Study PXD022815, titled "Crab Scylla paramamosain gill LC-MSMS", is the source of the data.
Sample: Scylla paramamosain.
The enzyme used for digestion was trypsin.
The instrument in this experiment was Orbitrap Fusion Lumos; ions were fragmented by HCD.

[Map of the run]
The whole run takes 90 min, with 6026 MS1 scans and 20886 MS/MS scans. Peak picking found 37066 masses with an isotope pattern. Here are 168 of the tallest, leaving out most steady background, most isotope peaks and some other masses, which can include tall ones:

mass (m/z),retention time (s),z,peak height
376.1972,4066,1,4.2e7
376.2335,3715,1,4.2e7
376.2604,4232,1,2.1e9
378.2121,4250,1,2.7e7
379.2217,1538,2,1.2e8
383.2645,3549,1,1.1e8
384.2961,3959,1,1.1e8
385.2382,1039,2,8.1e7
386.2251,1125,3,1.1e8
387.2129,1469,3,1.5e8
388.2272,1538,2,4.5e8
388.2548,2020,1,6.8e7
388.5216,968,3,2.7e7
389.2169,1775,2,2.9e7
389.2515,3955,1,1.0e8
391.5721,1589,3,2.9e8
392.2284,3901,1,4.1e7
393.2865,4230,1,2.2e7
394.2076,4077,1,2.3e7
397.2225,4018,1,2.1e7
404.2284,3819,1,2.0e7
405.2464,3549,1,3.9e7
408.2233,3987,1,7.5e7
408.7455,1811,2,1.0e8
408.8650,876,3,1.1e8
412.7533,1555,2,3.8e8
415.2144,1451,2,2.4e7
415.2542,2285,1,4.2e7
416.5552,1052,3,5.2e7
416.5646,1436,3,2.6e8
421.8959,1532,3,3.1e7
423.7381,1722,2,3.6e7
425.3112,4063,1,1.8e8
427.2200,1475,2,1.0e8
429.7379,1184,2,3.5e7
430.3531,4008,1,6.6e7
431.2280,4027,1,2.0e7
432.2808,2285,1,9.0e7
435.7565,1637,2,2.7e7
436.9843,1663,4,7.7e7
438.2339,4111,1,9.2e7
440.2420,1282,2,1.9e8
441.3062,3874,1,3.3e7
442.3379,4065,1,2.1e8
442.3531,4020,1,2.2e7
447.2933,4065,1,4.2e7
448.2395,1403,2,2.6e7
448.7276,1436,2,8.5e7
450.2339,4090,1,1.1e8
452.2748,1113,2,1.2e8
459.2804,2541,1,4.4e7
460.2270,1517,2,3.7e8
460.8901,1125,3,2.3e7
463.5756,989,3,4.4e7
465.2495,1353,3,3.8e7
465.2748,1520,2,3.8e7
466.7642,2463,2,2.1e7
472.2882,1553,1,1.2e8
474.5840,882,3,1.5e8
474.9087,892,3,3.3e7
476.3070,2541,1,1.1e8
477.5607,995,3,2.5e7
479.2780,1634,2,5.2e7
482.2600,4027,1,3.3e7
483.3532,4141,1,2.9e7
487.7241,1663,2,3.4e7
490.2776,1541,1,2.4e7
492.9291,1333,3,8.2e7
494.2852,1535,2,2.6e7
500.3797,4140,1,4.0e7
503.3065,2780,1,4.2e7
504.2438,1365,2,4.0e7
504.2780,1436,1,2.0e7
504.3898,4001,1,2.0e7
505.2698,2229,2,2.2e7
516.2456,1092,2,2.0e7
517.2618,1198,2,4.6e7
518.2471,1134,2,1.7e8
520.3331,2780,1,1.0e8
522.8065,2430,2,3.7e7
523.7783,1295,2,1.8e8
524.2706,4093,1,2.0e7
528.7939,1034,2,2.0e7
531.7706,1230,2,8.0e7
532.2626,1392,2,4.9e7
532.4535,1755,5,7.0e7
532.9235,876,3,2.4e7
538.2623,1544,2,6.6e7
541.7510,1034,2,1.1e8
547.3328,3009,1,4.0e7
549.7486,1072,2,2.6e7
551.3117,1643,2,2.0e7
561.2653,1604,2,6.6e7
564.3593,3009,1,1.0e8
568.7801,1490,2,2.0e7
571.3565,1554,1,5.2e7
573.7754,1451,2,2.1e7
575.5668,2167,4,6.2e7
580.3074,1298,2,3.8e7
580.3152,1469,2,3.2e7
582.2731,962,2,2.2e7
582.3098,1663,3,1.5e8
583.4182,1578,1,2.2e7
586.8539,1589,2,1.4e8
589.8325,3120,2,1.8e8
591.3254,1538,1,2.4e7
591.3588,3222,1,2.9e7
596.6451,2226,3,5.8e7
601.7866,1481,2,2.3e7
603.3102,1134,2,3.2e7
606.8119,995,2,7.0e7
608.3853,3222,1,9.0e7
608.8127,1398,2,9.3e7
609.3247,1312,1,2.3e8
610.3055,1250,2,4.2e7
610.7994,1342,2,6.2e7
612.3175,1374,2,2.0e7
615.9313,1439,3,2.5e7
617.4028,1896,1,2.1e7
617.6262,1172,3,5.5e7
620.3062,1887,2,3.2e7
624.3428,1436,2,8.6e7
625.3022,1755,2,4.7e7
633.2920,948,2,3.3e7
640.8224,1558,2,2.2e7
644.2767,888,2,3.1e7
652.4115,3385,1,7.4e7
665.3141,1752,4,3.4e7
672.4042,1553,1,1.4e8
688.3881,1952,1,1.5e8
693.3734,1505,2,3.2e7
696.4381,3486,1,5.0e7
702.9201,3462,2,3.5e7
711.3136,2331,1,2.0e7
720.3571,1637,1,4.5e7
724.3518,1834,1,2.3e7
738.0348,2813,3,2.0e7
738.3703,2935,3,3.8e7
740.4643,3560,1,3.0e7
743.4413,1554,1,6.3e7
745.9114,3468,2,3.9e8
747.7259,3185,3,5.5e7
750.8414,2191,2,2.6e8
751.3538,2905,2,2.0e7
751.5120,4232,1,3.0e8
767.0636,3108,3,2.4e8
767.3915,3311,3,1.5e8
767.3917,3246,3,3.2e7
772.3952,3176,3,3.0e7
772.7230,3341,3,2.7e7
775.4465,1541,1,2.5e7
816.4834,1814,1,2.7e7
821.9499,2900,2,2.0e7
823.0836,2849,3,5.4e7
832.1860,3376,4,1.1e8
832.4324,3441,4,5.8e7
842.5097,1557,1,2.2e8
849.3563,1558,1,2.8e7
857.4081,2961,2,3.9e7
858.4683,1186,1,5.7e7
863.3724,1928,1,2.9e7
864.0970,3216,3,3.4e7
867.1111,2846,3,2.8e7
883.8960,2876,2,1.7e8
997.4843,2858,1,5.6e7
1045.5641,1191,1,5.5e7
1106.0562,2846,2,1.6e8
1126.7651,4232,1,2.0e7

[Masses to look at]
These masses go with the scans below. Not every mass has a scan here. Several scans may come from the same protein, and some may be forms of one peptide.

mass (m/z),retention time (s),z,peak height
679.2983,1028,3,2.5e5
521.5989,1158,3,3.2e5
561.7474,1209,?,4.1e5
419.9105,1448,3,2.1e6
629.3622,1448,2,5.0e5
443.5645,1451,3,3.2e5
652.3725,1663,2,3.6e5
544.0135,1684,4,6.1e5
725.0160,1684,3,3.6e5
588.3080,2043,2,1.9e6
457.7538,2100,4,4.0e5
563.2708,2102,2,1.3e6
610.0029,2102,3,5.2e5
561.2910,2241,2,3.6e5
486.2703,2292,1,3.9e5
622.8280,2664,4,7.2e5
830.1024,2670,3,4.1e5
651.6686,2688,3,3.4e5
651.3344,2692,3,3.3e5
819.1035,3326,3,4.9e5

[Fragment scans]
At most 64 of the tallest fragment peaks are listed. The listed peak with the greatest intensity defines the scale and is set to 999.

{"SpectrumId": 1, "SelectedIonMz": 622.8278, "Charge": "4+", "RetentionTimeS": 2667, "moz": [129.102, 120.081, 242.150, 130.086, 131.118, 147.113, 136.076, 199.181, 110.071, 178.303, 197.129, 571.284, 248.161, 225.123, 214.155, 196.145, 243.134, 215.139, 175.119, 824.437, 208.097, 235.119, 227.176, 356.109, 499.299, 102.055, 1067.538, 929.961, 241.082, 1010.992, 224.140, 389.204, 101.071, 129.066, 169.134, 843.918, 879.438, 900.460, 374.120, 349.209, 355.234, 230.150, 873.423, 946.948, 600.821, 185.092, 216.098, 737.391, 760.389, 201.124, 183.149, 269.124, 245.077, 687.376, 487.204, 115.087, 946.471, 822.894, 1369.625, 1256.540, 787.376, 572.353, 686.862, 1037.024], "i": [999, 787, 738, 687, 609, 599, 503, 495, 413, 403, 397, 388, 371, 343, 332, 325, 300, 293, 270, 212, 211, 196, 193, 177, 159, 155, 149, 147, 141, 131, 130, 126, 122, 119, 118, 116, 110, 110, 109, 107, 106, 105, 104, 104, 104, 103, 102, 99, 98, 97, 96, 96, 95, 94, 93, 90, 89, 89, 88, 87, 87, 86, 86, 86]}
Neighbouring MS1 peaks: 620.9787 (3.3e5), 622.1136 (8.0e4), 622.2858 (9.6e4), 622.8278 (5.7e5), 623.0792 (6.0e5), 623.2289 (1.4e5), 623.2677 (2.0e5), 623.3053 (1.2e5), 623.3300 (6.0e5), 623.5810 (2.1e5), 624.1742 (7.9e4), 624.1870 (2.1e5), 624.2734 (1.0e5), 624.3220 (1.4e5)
Interpreted peaks:
147.113 → y1
248.161 → y2
349.209 → y3
824.437 → y14++
946.471 → y16++
1010.992 → y17++
1067.538 → y18++
242.150 → b2
355.234 → b3
129.102 → y1-H2O
130.086 → y1-NH3
230.150 → y2-H2O
224.140 → b2-H2O
225.123 → b2-NH3
214.155 → a2
356.109 → EED-H2O internal
374.120 → EED internal
487.204 → LEED internal
101.071 → imm Q
102.055 → imm E
Interpretation: IQLLEEDLERSEERLNTATTK (prob. 90%)
From: Tropomyosin (A0A6C0N3G5)

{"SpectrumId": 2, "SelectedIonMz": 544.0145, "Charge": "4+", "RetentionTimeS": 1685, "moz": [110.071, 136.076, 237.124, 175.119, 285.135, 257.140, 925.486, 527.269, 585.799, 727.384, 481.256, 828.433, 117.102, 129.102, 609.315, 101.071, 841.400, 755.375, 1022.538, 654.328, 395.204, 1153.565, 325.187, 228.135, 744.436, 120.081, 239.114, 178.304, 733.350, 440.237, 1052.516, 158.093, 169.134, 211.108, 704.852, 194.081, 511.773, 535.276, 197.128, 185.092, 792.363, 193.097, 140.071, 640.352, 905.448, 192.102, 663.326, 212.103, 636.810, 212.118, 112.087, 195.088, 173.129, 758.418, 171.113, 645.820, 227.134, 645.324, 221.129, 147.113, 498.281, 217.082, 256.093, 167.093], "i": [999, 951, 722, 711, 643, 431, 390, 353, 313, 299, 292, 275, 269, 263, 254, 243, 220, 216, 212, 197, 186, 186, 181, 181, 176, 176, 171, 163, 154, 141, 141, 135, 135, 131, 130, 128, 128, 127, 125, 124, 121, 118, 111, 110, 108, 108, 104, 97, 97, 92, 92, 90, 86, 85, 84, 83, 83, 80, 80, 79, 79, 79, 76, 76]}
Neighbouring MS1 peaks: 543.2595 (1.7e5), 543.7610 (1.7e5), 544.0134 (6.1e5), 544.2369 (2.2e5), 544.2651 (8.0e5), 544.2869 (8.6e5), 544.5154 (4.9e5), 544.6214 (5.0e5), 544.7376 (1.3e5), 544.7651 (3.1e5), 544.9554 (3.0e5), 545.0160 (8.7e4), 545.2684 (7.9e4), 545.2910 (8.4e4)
Interpreted peaks:
175.119 → y1
395.204 → y3
535.276 → y8++
585.799 → y9++
654.328 → y10++
704.852 → y11++
755.375 → y12++
841.400 → y14++
228.135 → b2
158.093 → y1-NH3
663.326 → y5-NH3
792.363 → y6-NH3
905.448 → y7-NH3
1052.516 → y8-NH3
1153.565 → y9-NH3
645.324 → y10-H2O++
645.820 → y10-NH3++
211.108 → b2-NH3
217.082 → DT internal
239.114 → TH internal
101.071 → imm Q
110.071 → imm H
112.087 → imm R-NH3
120.081 → imm F
136.076 → imm Y
Interpretation: VQTYGDTTHTFIEREGYR (prob. 99%)
From: 4-hydroxyphenylpyruvate dioxygenase (O3P69_012295, A0AAW0TD98)

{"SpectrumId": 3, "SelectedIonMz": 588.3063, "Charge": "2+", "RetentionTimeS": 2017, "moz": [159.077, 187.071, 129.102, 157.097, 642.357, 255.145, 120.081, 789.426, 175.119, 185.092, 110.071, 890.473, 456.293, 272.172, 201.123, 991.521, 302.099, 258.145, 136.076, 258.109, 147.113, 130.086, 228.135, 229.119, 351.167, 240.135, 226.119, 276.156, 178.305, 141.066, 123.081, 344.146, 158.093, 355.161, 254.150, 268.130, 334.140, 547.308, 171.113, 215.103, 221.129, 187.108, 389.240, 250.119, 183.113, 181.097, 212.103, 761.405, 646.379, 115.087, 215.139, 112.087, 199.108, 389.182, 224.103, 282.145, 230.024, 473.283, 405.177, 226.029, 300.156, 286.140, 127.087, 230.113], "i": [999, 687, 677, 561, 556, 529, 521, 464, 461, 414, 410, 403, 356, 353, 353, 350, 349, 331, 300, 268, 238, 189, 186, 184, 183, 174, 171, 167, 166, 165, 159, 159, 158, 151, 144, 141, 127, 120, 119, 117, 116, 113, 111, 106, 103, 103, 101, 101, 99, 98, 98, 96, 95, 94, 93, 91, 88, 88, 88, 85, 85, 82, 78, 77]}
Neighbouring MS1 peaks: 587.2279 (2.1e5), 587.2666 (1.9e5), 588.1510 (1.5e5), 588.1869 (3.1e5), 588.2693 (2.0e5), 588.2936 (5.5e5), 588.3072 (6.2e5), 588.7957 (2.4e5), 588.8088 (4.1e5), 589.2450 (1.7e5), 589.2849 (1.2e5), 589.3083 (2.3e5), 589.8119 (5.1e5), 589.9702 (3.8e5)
Interpreted peaks:
175.119 → y1
272.172 → y2
456.293 → y4
642.357 → y6
789.426 → y7
890.473 → y8
991.521 → y9
185.092 → b2
286.140 → b3
158.093 → y1-NH3
255.145 → y2-NH3
268.130 → b3-H2O
157.097 → a2
258.145 → a3
258.109 → GEA internal
282.145 → PTT-H2O internal
300.156 → PTT internal
334.140 → FGE internal
405.177 → FGEA internal
112.087 → imm R-NH3
120.081 → imm F
Interpretation: SPTTFGEALPR (prob. 99%)
From: Aldose 1-epimerase (O3P69_010438, A0AAW0TVN7)

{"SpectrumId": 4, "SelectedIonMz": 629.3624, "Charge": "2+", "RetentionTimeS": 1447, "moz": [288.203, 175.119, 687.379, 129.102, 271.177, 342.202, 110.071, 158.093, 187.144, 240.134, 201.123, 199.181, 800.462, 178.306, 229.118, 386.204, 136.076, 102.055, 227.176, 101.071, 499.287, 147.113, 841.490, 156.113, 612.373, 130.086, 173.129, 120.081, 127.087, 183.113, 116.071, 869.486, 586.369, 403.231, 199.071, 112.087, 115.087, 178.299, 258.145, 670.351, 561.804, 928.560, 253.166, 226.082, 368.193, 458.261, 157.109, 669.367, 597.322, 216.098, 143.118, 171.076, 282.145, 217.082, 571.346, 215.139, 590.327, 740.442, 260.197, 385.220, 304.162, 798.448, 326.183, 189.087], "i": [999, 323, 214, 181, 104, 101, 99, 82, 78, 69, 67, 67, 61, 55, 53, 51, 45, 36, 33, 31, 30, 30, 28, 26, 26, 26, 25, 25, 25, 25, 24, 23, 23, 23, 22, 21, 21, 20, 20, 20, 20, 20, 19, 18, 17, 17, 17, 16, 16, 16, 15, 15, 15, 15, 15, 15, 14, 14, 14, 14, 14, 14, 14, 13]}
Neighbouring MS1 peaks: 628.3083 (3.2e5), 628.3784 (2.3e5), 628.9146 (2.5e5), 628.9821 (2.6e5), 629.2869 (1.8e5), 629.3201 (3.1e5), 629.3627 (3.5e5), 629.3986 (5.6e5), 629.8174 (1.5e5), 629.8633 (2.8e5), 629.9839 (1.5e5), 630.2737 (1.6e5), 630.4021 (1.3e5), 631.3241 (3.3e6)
Interpreted peaks:
175.119 → y1
288.203 → y2
590.327 → y5
687.379 → y6
800.462 → y7
928.560 → y8
201.123 → b2
458.261 → b4
571.346 → b5
157.109 → y1-H2O
158.093 → y1-NH3
271.177 → y2-NH3
385.220 → y3-NH3
669.367 → y6-H2O
670.351 → y6-NH3
183.113 → b2-H2O
173.129 → a2
171.076 → ST-H2O internal
189.087 → ST internal
199.071 → SE-H2O internal
216.098 → TN internal
217.082 → SE internal
240.134 → EK-H2O internal
258.145 → EK internal
102.055 → imm E
112.087 → imm R-NH3
Interpretation: LSEKLPSTNLR (prob. 99%)
From: 4-hydroxyphenylpyruvate dioxygenase (O3P69_012295, A0AAW0TD98)

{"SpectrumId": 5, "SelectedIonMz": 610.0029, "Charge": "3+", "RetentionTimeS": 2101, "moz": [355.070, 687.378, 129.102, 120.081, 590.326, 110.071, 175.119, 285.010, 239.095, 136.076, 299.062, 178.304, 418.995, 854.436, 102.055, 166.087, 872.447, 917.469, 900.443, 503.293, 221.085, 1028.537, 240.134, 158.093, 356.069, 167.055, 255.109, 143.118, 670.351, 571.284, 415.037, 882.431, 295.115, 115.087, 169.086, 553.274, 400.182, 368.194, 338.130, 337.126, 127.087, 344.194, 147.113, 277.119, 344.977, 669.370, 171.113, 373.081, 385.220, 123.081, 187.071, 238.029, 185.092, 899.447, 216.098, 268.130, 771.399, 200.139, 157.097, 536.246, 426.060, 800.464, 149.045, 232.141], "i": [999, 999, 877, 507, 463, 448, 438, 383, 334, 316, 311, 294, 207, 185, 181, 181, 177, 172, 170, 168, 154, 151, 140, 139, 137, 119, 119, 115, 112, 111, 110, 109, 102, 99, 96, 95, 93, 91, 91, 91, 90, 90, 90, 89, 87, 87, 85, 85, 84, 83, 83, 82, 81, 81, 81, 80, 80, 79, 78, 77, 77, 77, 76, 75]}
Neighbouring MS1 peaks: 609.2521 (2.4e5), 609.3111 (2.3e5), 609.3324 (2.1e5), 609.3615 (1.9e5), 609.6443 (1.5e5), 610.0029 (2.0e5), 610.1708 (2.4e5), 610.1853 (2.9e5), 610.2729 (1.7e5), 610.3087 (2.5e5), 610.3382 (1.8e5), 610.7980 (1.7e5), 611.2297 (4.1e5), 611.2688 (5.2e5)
Compared with scan 4, the neutral mass is about 570.28 Da heavier. Recurring here: that scan's y1, y5, y6 and y7. Moved by the same mass: scan 4's b2 to 771.399 (b7 here), b4 to 1028.537 (b9 here).
Interpreted peaks:
175.119 → y1
503.293 → y4
590.326 → y5
687.378 → y6
344.194 → y6++
800.464 → y7
187.071 → b2
571.284 → b5
771.399 → b7
900.443 → b8
1028.537 → b9
158.093 → y1-NH3
385.220 → y3-NH3
669.370 → y6-H2O
670.351 → y6-NH3
553.274 → b5-H2O
882.431 → b8-H2O
102.055 → a1
872.447 → a8
400.182 → PSTN internal
Interpretation: EGLDRLSEKLPSTNLR (prob. 99%)
From: 4-hydroxyphenylpyruvate dioxygenase (O3P69_012295, A0AAW0TD98)

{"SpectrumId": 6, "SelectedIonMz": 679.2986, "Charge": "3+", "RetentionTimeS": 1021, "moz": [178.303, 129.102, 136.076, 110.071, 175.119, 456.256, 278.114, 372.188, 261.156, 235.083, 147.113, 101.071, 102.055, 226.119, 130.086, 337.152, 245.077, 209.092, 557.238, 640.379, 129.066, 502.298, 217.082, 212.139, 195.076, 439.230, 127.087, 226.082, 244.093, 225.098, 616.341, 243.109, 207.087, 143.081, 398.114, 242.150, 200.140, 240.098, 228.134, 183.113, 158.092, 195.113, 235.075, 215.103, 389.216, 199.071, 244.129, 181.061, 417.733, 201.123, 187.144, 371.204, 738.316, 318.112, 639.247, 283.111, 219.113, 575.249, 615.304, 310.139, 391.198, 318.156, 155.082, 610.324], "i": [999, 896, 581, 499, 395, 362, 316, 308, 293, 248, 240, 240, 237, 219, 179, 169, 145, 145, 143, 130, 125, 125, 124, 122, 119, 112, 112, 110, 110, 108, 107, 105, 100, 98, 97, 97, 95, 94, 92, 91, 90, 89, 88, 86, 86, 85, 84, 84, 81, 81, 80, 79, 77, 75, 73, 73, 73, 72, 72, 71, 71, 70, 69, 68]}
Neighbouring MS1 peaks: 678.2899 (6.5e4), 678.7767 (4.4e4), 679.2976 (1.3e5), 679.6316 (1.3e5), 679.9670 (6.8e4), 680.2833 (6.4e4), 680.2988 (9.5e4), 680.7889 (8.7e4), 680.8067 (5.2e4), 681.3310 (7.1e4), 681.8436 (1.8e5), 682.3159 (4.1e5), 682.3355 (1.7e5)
Interpreted peaks:
147.113 → y1
261.156 → y2
389.216 → y3
195.113 → y3++
502.298 → y4
616.341 → y5
639.247 → b5
738.316 → b6
129.102 → y1-H2O
130.086 → y1-NH3
244.129 → y2-NH3
371.204 → y3-H2O
372.188 → y3-NH3
391.198 → YNI internal
101.071 → imm Q
102.055 → imm E
136.076 → imm Y
Interpretation: MSM(diox)KEVDEQM(ox)YNIQNK (prob. 30%); or M(diox)SMKEVDEQM(ox)YNIQNK (prob. 10%)
Same sequence; the site is what is uncertain.
From: Tubulin beta chain (O3P69_007050, A0AAW0V141), if the peptide is right

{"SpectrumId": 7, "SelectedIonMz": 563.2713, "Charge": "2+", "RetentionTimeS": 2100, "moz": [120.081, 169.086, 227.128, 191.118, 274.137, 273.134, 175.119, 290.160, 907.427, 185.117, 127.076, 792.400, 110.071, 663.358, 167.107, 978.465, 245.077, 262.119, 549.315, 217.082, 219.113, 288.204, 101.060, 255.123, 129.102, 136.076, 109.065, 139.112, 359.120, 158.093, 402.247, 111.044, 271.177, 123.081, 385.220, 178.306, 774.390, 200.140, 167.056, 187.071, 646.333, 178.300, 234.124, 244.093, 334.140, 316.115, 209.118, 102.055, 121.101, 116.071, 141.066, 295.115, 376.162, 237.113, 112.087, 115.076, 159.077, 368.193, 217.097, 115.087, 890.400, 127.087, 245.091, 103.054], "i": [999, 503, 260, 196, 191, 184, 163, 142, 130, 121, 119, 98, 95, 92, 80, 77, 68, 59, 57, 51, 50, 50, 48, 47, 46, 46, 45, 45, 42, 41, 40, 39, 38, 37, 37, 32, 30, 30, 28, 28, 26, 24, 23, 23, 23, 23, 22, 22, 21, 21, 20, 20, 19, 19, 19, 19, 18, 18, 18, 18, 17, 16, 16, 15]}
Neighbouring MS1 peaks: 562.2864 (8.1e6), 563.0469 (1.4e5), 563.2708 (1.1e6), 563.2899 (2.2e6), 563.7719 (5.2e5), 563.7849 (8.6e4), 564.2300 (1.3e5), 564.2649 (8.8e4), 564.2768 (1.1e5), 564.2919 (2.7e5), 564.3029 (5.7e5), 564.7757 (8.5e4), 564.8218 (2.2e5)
Interpreted peaks:
175.119 → y1
288.204 → y2
402.247 → y3
549.315 → y4
663.358 → y5
792.400 → y6
907.427 → y7
978.465 → y8
219.113 → b2
334.140 → b3
158.093 → y1-NH3
271.177 → y2-NH3
385.220 → y3-NH3
646.333 → y5-NH3
774.390 → y6-H2O
890.400 → y7-NH3
191.118 → a2
159.077 → AD-CO internal
187.071 → AD internal
217.082 → DE-CO internal
234.124 → NF-CO internal
244.093 → EN internal
245.077 → DE internal
262.119 → NF internal
316.115 → ADE internal
359.120 → DEN internal
376.162 → NFN internal
102.055 → imm E
112.087 → imm R-NH3
120.081 → imm F
Interpretation: FADENFNLR (prob. 99%)
From: Peptidyl-prolyl cis-trans isomerase (J7K1F3)

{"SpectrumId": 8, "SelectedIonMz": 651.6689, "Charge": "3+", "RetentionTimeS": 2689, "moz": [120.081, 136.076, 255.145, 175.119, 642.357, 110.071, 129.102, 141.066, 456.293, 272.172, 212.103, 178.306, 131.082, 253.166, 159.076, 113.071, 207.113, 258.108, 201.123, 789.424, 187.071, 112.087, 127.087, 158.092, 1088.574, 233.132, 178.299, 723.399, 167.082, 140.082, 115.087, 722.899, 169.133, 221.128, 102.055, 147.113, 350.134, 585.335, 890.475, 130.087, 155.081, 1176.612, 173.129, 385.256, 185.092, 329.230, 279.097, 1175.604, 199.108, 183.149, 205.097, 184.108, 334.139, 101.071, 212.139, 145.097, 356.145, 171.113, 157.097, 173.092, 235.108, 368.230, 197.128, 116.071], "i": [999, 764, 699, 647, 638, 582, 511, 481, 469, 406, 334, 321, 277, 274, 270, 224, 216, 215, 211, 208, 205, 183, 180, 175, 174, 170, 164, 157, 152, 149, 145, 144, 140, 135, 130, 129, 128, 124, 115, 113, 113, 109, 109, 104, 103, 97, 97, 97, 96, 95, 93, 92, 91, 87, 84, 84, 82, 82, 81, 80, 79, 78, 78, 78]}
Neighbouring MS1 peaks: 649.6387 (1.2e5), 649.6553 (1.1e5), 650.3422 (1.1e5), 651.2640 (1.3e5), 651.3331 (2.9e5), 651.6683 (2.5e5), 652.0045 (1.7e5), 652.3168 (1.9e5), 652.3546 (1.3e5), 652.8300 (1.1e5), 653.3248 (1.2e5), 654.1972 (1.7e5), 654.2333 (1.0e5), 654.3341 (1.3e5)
Interpreted peaks:
175.119 → y1
272.172 → y2
385.256 → y3
456.293 → y4
585.335 → y5
642.357 → y6
789.424 → y7
890.475 → y8
1088.574 → y10
1175.604 → y11
722.899 → y13++
159.076 → b2
158.092 → y1-NH3
255.145 → y2-NH3
368.230 → y3-NH3
141.066 → b2-H2O
212.103 → b3-H2O
131.082 → a2
145.097 → TA-CO internal
155.081 → TA-H2O internal
157.097 → SP-CO internal
167.082 → SP-H2O internal
171.113 → PT-CO internal
173.092 → TA internal
185.092 → SP internal
187.071 → GE internal
199.108 → PT internal
205.097 → FG internal
207.113 → AY-CO internal
235.108 → AY internal
258.108 → GEA internal
279.097 → YD internal
334.139 → FGE internal
350.134 → AYD internal
102.055 → imm E
112.087 → imm R-NH3
120.081 → imm F
136.076 → imm Y
723.399 → y13++ 13C
1176.612 → y11 13C
Interpretation: GTAYDLRSPTTFGEALPR selected as M+1 (prob. 99%)
From: Aldose 1-epimerase (O3P69_010438, A0AAW0TVN7)

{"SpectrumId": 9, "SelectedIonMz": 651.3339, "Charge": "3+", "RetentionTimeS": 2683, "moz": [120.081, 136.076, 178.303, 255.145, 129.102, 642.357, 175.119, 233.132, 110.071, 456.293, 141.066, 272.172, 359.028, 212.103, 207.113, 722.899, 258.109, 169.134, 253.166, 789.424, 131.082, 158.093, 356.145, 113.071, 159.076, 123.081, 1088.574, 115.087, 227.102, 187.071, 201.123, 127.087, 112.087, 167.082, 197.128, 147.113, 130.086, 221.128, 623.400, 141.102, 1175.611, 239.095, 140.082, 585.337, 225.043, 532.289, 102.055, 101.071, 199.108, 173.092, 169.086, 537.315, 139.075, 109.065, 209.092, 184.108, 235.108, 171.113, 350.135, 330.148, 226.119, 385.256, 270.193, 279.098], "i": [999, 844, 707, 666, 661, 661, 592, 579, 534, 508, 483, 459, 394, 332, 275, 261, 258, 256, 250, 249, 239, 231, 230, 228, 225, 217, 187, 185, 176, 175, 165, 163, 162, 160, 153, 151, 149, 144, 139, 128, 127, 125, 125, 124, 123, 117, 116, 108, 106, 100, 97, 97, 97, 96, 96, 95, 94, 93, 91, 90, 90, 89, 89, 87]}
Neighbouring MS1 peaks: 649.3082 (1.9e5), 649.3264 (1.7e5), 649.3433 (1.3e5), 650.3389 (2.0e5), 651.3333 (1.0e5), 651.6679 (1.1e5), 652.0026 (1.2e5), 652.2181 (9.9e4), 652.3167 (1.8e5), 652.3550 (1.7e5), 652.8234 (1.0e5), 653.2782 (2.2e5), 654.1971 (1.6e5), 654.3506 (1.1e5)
Against scan 3, this peptide measures about 776.38 Da heavier. The peaks in common include scan 3's y1, y2, y4, y6 and y7.
Interpreted peaks:
175.119 → y1
272.172 → y2
385.256 → y3
456.293 → y4
585.337 → y5
642.357 → y6
789.424 → y7
1088.574 → y10
1175.611 → y11
722.899 → y13++
159.076 → b2
158.093 → y1-NH3
255.145 → y2-NH3
141.066 → b2-H2O
212.103 → b3-H2O
131.082 → a2
171.113 → PT-CO internal
173.092 → TA internal
187.071 → GE internal
199.108 → PT internal
207.113 → AY-CO internal
235.108 → AY internal
258.109 → GEA internal
270.193 → LR internal
279.098 → YD internal
350.135 → AYD internal
102.055 → imm E
112.087 → imm R-NH3
120.081 → imm F
136.076 → imm Y
Interpretation: GTAYDLRSPTTFGEALPR (prob. 99%)
From: Aldose 1-epimerase (O3P69_010438, A0AAW0TVN7)

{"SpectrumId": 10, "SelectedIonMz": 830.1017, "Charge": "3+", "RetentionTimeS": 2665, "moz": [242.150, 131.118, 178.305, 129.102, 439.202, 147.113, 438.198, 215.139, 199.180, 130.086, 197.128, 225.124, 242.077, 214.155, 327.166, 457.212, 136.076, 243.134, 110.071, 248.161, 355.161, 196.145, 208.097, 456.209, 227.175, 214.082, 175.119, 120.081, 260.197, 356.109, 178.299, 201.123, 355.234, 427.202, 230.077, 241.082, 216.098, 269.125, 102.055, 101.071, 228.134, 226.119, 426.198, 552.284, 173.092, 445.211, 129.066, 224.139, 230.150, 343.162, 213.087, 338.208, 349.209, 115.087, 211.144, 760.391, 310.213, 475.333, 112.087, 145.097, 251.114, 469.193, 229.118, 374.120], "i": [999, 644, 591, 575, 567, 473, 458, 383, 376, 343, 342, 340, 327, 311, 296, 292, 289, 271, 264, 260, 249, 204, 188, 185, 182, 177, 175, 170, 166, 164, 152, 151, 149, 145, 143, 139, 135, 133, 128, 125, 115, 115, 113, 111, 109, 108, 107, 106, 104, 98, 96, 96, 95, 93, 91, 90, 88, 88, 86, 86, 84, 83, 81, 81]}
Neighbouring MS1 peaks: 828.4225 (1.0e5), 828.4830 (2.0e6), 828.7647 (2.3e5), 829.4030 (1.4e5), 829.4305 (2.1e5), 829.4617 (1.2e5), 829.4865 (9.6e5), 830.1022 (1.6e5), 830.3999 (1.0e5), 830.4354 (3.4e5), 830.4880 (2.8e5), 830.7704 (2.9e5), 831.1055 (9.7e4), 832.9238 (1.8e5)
Same neutral mass as scan 1, in a different charge state and at about the same time. Shared peaks include that scan's b2, b3, y1, y2 and y3.
Interpreted peaks:
147.113 → y1
248.161 → y2
349.209 → y3
242.150 → b2
355.234 → b3
129.102 → y1-H2O
130.086 → y1-NH3
230.150 → y2-H2O
224.139 → b2-H2O
225.124 → b2-NH3
338.208 → b3-NH3
214.155 → a2
356.109 → EED-H2O internal
374.120 → EED internal
101.071 → imm Q
102.055 → imm E
112.087 → imm R-NH3
Interpretation: IQLLEEDLERSEERLNTATTK (prob. 90%)
From: Tropomyosin (A0A6C0N3G5)

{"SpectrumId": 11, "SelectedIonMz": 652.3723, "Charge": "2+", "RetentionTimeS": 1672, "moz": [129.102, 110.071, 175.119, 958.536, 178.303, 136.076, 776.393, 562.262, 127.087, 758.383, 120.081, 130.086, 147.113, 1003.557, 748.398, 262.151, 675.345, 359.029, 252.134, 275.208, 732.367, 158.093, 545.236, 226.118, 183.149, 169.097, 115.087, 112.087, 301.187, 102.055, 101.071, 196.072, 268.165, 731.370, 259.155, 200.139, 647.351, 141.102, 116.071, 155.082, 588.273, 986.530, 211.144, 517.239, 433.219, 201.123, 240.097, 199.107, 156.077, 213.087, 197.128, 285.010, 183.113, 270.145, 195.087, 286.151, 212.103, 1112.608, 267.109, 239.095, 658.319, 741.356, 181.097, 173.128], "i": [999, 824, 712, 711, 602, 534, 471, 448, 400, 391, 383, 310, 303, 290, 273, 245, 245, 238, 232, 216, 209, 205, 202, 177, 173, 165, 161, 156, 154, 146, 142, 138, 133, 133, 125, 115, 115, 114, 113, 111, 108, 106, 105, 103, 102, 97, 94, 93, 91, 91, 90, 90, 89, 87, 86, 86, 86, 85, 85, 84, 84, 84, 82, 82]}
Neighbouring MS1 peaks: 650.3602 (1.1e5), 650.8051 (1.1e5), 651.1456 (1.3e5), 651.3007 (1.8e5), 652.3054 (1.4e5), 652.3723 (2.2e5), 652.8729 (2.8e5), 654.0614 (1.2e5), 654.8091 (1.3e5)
Interpreted peaks: no assignments
Interpretation: none found

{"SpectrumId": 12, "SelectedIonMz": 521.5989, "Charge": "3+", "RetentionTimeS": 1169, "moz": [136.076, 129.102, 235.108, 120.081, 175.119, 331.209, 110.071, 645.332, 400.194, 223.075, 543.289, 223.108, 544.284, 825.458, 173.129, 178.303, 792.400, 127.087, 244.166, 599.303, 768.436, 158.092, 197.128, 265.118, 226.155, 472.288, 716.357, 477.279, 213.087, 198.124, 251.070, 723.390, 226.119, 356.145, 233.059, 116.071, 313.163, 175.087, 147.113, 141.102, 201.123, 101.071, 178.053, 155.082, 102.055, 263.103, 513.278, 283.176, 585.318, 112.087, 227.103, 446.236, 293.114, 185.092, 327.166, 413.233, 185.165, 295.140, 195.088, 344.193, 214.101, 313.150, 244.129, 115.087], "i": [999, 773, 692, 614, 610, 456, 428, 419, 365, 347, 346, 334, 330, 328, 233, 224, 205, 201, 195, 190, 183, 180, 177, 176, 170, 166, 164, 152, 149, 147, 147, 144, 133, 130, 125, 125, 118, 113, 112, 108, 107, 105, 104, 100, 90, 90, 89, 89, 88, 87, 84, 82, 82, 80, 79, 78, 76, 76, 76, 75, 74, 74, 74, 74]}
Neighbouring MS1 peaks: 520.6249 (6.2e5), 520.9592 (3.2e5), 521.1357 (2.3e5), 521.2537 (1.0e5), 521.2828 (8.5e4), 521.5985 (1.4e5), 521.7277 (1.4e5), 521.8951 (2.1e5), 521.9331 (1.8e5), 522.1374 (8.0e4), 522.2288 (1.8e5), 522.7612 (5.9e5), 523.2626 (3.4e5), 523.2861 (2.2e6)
Interpreted peaks:
175.119 → y1
331.209 → y3
446.236 → y4
543.289 → y5
768.436 → y7
825.458 → y8
413.233 → y8++
477.279 → y9++
585.318 → y11++
158.092 → y1-NH3
213.087 → b2-H2O
116.071 → a1
283.176 → KGP internal
112.087 → imm R-NH3
136.076 → imm Y
Interpretation: (ac)-TSYTDKGPKPDVGR (prob. 99%)
From: 4-hydroxyphenylpyruvate dioxygenase (O3P69_012295, A0AAW0TD98)

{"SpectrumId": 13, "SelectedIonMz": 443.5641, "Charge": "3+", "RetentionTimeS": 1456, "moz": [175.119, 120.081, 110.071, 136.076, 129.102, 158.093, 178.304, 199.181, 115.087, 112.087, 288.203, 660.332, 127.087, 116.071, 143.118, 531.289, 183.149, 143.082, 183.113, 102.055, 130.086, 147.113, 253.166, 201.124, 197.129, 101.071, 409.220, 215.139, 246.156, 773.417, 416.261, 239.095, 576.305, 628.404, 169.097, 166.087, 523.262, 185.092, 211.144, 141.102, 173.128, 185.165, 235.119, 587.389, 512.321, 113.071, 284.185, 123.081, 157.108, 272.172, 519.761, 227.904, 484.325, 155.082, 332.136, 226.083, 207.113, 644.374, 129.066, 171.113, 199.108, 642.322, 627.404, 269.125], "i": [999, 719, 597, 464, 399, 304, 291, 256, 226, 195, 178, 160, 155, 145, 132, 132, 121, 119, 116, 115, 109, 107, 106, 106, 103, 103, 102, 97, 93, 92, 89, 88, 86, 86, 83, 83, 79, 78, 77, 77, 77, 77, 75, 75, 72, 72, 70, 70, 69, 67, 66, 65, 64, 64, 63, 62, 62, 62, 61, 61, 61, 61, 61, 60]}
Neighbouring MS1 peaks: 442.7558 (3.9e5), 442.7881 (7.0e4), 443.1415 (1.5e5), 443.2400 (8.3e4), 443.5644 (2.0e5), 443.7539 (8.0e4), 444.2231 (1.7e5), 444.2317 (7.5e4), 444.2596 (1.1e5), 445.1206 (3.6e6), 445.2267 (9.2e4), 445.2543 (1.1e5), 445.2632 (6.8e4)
Interpreted peaks:
175.119 → y1
246.156 → y2
409.220 → y3
523.262 → y4
512.321 → b4
157.108 → y1-H2O
158.093 → y1-NH3
642.322 → b5-NH3
199.181 → a2
484.325 → a4
102.055 → imm E
112.087 → imm R-NH3
120.081 → imm F
136.076 → imm Y
Interpretation: LIREM(ox)FNYAR (prob. 99%)
From: AAA+ ATPase domain-containing protein (O3P69_011699, A0AAW0SIX4)

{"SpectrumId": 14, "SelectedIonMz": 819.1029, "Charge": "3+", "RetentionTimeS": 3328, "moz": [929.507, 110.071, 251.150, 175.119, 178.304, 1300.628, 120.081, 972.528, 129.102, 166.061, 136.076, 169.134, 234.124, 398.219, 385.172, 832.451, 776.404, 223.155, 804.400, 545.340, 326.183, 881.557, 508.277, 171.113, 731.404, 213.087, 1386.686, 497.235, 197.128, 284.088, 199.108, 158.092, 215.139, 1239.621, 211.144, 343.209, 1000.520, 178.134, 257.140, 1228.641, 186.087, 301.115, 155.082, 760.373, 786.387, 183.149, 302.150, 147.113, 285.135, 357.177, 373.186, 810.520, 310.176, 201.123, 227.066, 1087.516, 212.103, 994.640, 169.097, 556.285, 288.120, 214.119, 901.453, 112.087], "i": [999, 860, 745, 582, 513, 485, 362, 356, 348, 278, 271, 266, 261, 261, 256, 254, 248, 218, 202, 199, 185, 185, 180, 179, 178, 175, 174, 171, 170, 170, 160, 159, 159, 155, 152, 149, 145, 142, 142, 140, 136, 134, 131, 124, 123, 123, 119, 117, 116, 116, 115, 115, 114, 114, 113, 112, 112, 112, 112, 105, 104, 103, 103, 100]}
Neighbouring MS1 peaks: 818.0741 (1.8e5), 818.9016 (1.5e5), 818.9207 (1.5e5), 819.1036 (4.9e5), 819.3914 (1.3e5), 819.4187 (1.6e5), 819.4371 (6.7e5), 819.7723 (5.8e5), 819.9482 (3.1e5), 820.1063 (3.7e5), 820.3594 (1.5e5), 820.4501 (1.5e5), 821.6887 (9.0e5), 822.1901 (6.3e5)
Interpreted peaks:
175.119 → y1
545.340 → y5
731.404 → y7
832.451 → y8
929.507 → y9
214.119 → b2
556.285 → b5
804.400 → b7
901.453 → b8
1000.520 → b9
1300.628 → b12
158.092 → y1-NH3
343.209 → y3-H2O
786.387 → b7-H2O
776.404 → a7
972.528 → a9
288.120 → TGE internal
301.115 → NAD internal
357.177 → QDL internal
385.172 → PTGE internal
497.235 → PVGQD internal
112.087 → imm R-NH3
120.081 → imm F
Interpretation: VNADRFTPVGQDLIPTGELASVR (prob. 99%)
From: Aldose 1-epimerase (O3P69_010438, A0AAW0TVN7)

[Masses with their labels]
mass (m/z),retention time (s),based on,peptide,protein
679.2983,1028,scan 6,MSM(diox)KEVDEQM(ox)YNIQNK (only a guess),"Tubulin beta chain (A0AAW0V141), if the peptide is right"
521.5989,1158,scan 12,(ac)-TSYTDKGPKPDVGR,4-hydroxyphenylpyruvate dioxygenase (A0AAW0TD98)
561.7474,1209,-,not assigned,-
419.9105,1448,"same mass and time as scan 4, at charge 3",LSEKLPSTNLR,4-hydroxyphenylpyruvate dioxygenase (A0AAW0TD98)
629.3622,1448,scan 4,LSEKLPSTNLR,4-hydroxyphenylpyruvate dioxygenase (A0AAW0TD98)
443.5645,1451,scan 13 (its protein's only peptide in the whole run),LIREM(ox)FNYAR,AAA+ ATPase domain-containing protein (A0AAW0SIX4) (rests on one peptide)
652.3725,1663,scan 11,not assigned,-
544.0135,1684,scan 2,VQTYGDTTHTFIEREGYR,4-hydroxyphenylpyruvate dioxygenase (A0AAW0TD98)
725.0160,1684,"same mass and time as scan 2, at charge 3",VQTYGDTTHTFIEREGYR,4-hydroxyphenylpyruvate dioxygenase (A0AAW0TD98)
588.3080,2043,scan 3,SPTTFGEALPR,Aldose 1-epimerase (A0AAW0TVN7)
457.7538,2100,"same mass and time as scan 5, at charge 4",EGLDRLSEKLPSTNLR,4-hydroxyphenylpyruvate dioxygenase (A0AAW0TD98)
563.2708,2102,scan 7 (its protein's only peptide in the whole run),FADENFNLR,Peptidyl-prolyl cis-trans isomerase (J7K1F3) (rests on one peptide)
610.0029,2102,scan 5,EGLDRLSEKLPSTNLR,4-hydroxyphenylpyruvate dioxygenase (A0AAW0TD98)
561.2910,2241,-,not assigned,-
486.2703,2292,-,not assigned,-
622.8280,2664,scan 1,IQLLEEDLERSEERLNTATTK,Tropomyosin (A0A6C0N3G5)
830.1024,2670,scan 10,IQLLEEDLERSEERLNTATTK,Tropomyosin (A0A6C0N3G5)
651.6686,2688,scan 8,GTAYDLRSPTTFGEALPR selected as M+1,Aldose 1-epimerase (A0AAW0TVN7)
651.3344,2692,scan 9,GTAYDLRSPTTFGEALPR,Aldose 1-epimerase (A0AAW0TVN7)
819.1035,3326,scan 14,VNADRFTPVGQDLIPTGELASVR,Aldose 1-epimerase (A0AAW0TVN7)

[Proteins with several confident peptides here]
- Scans 2, 4, 5 and 12: 4 peptides of 4-hydroxyphenylpyruvate dioxygenase (O3P69_012295, A0AAW0TD98). These scans cover residues 2-15, 136-153 and 165-180 of its 382 residues.
- Scans 3, 8, 9 and 14: 3 peptides of Aldose 1-epimerase (O3P69_010438, A0AAW0TVN7). These scans cover residues 226-266 of its 378 residues.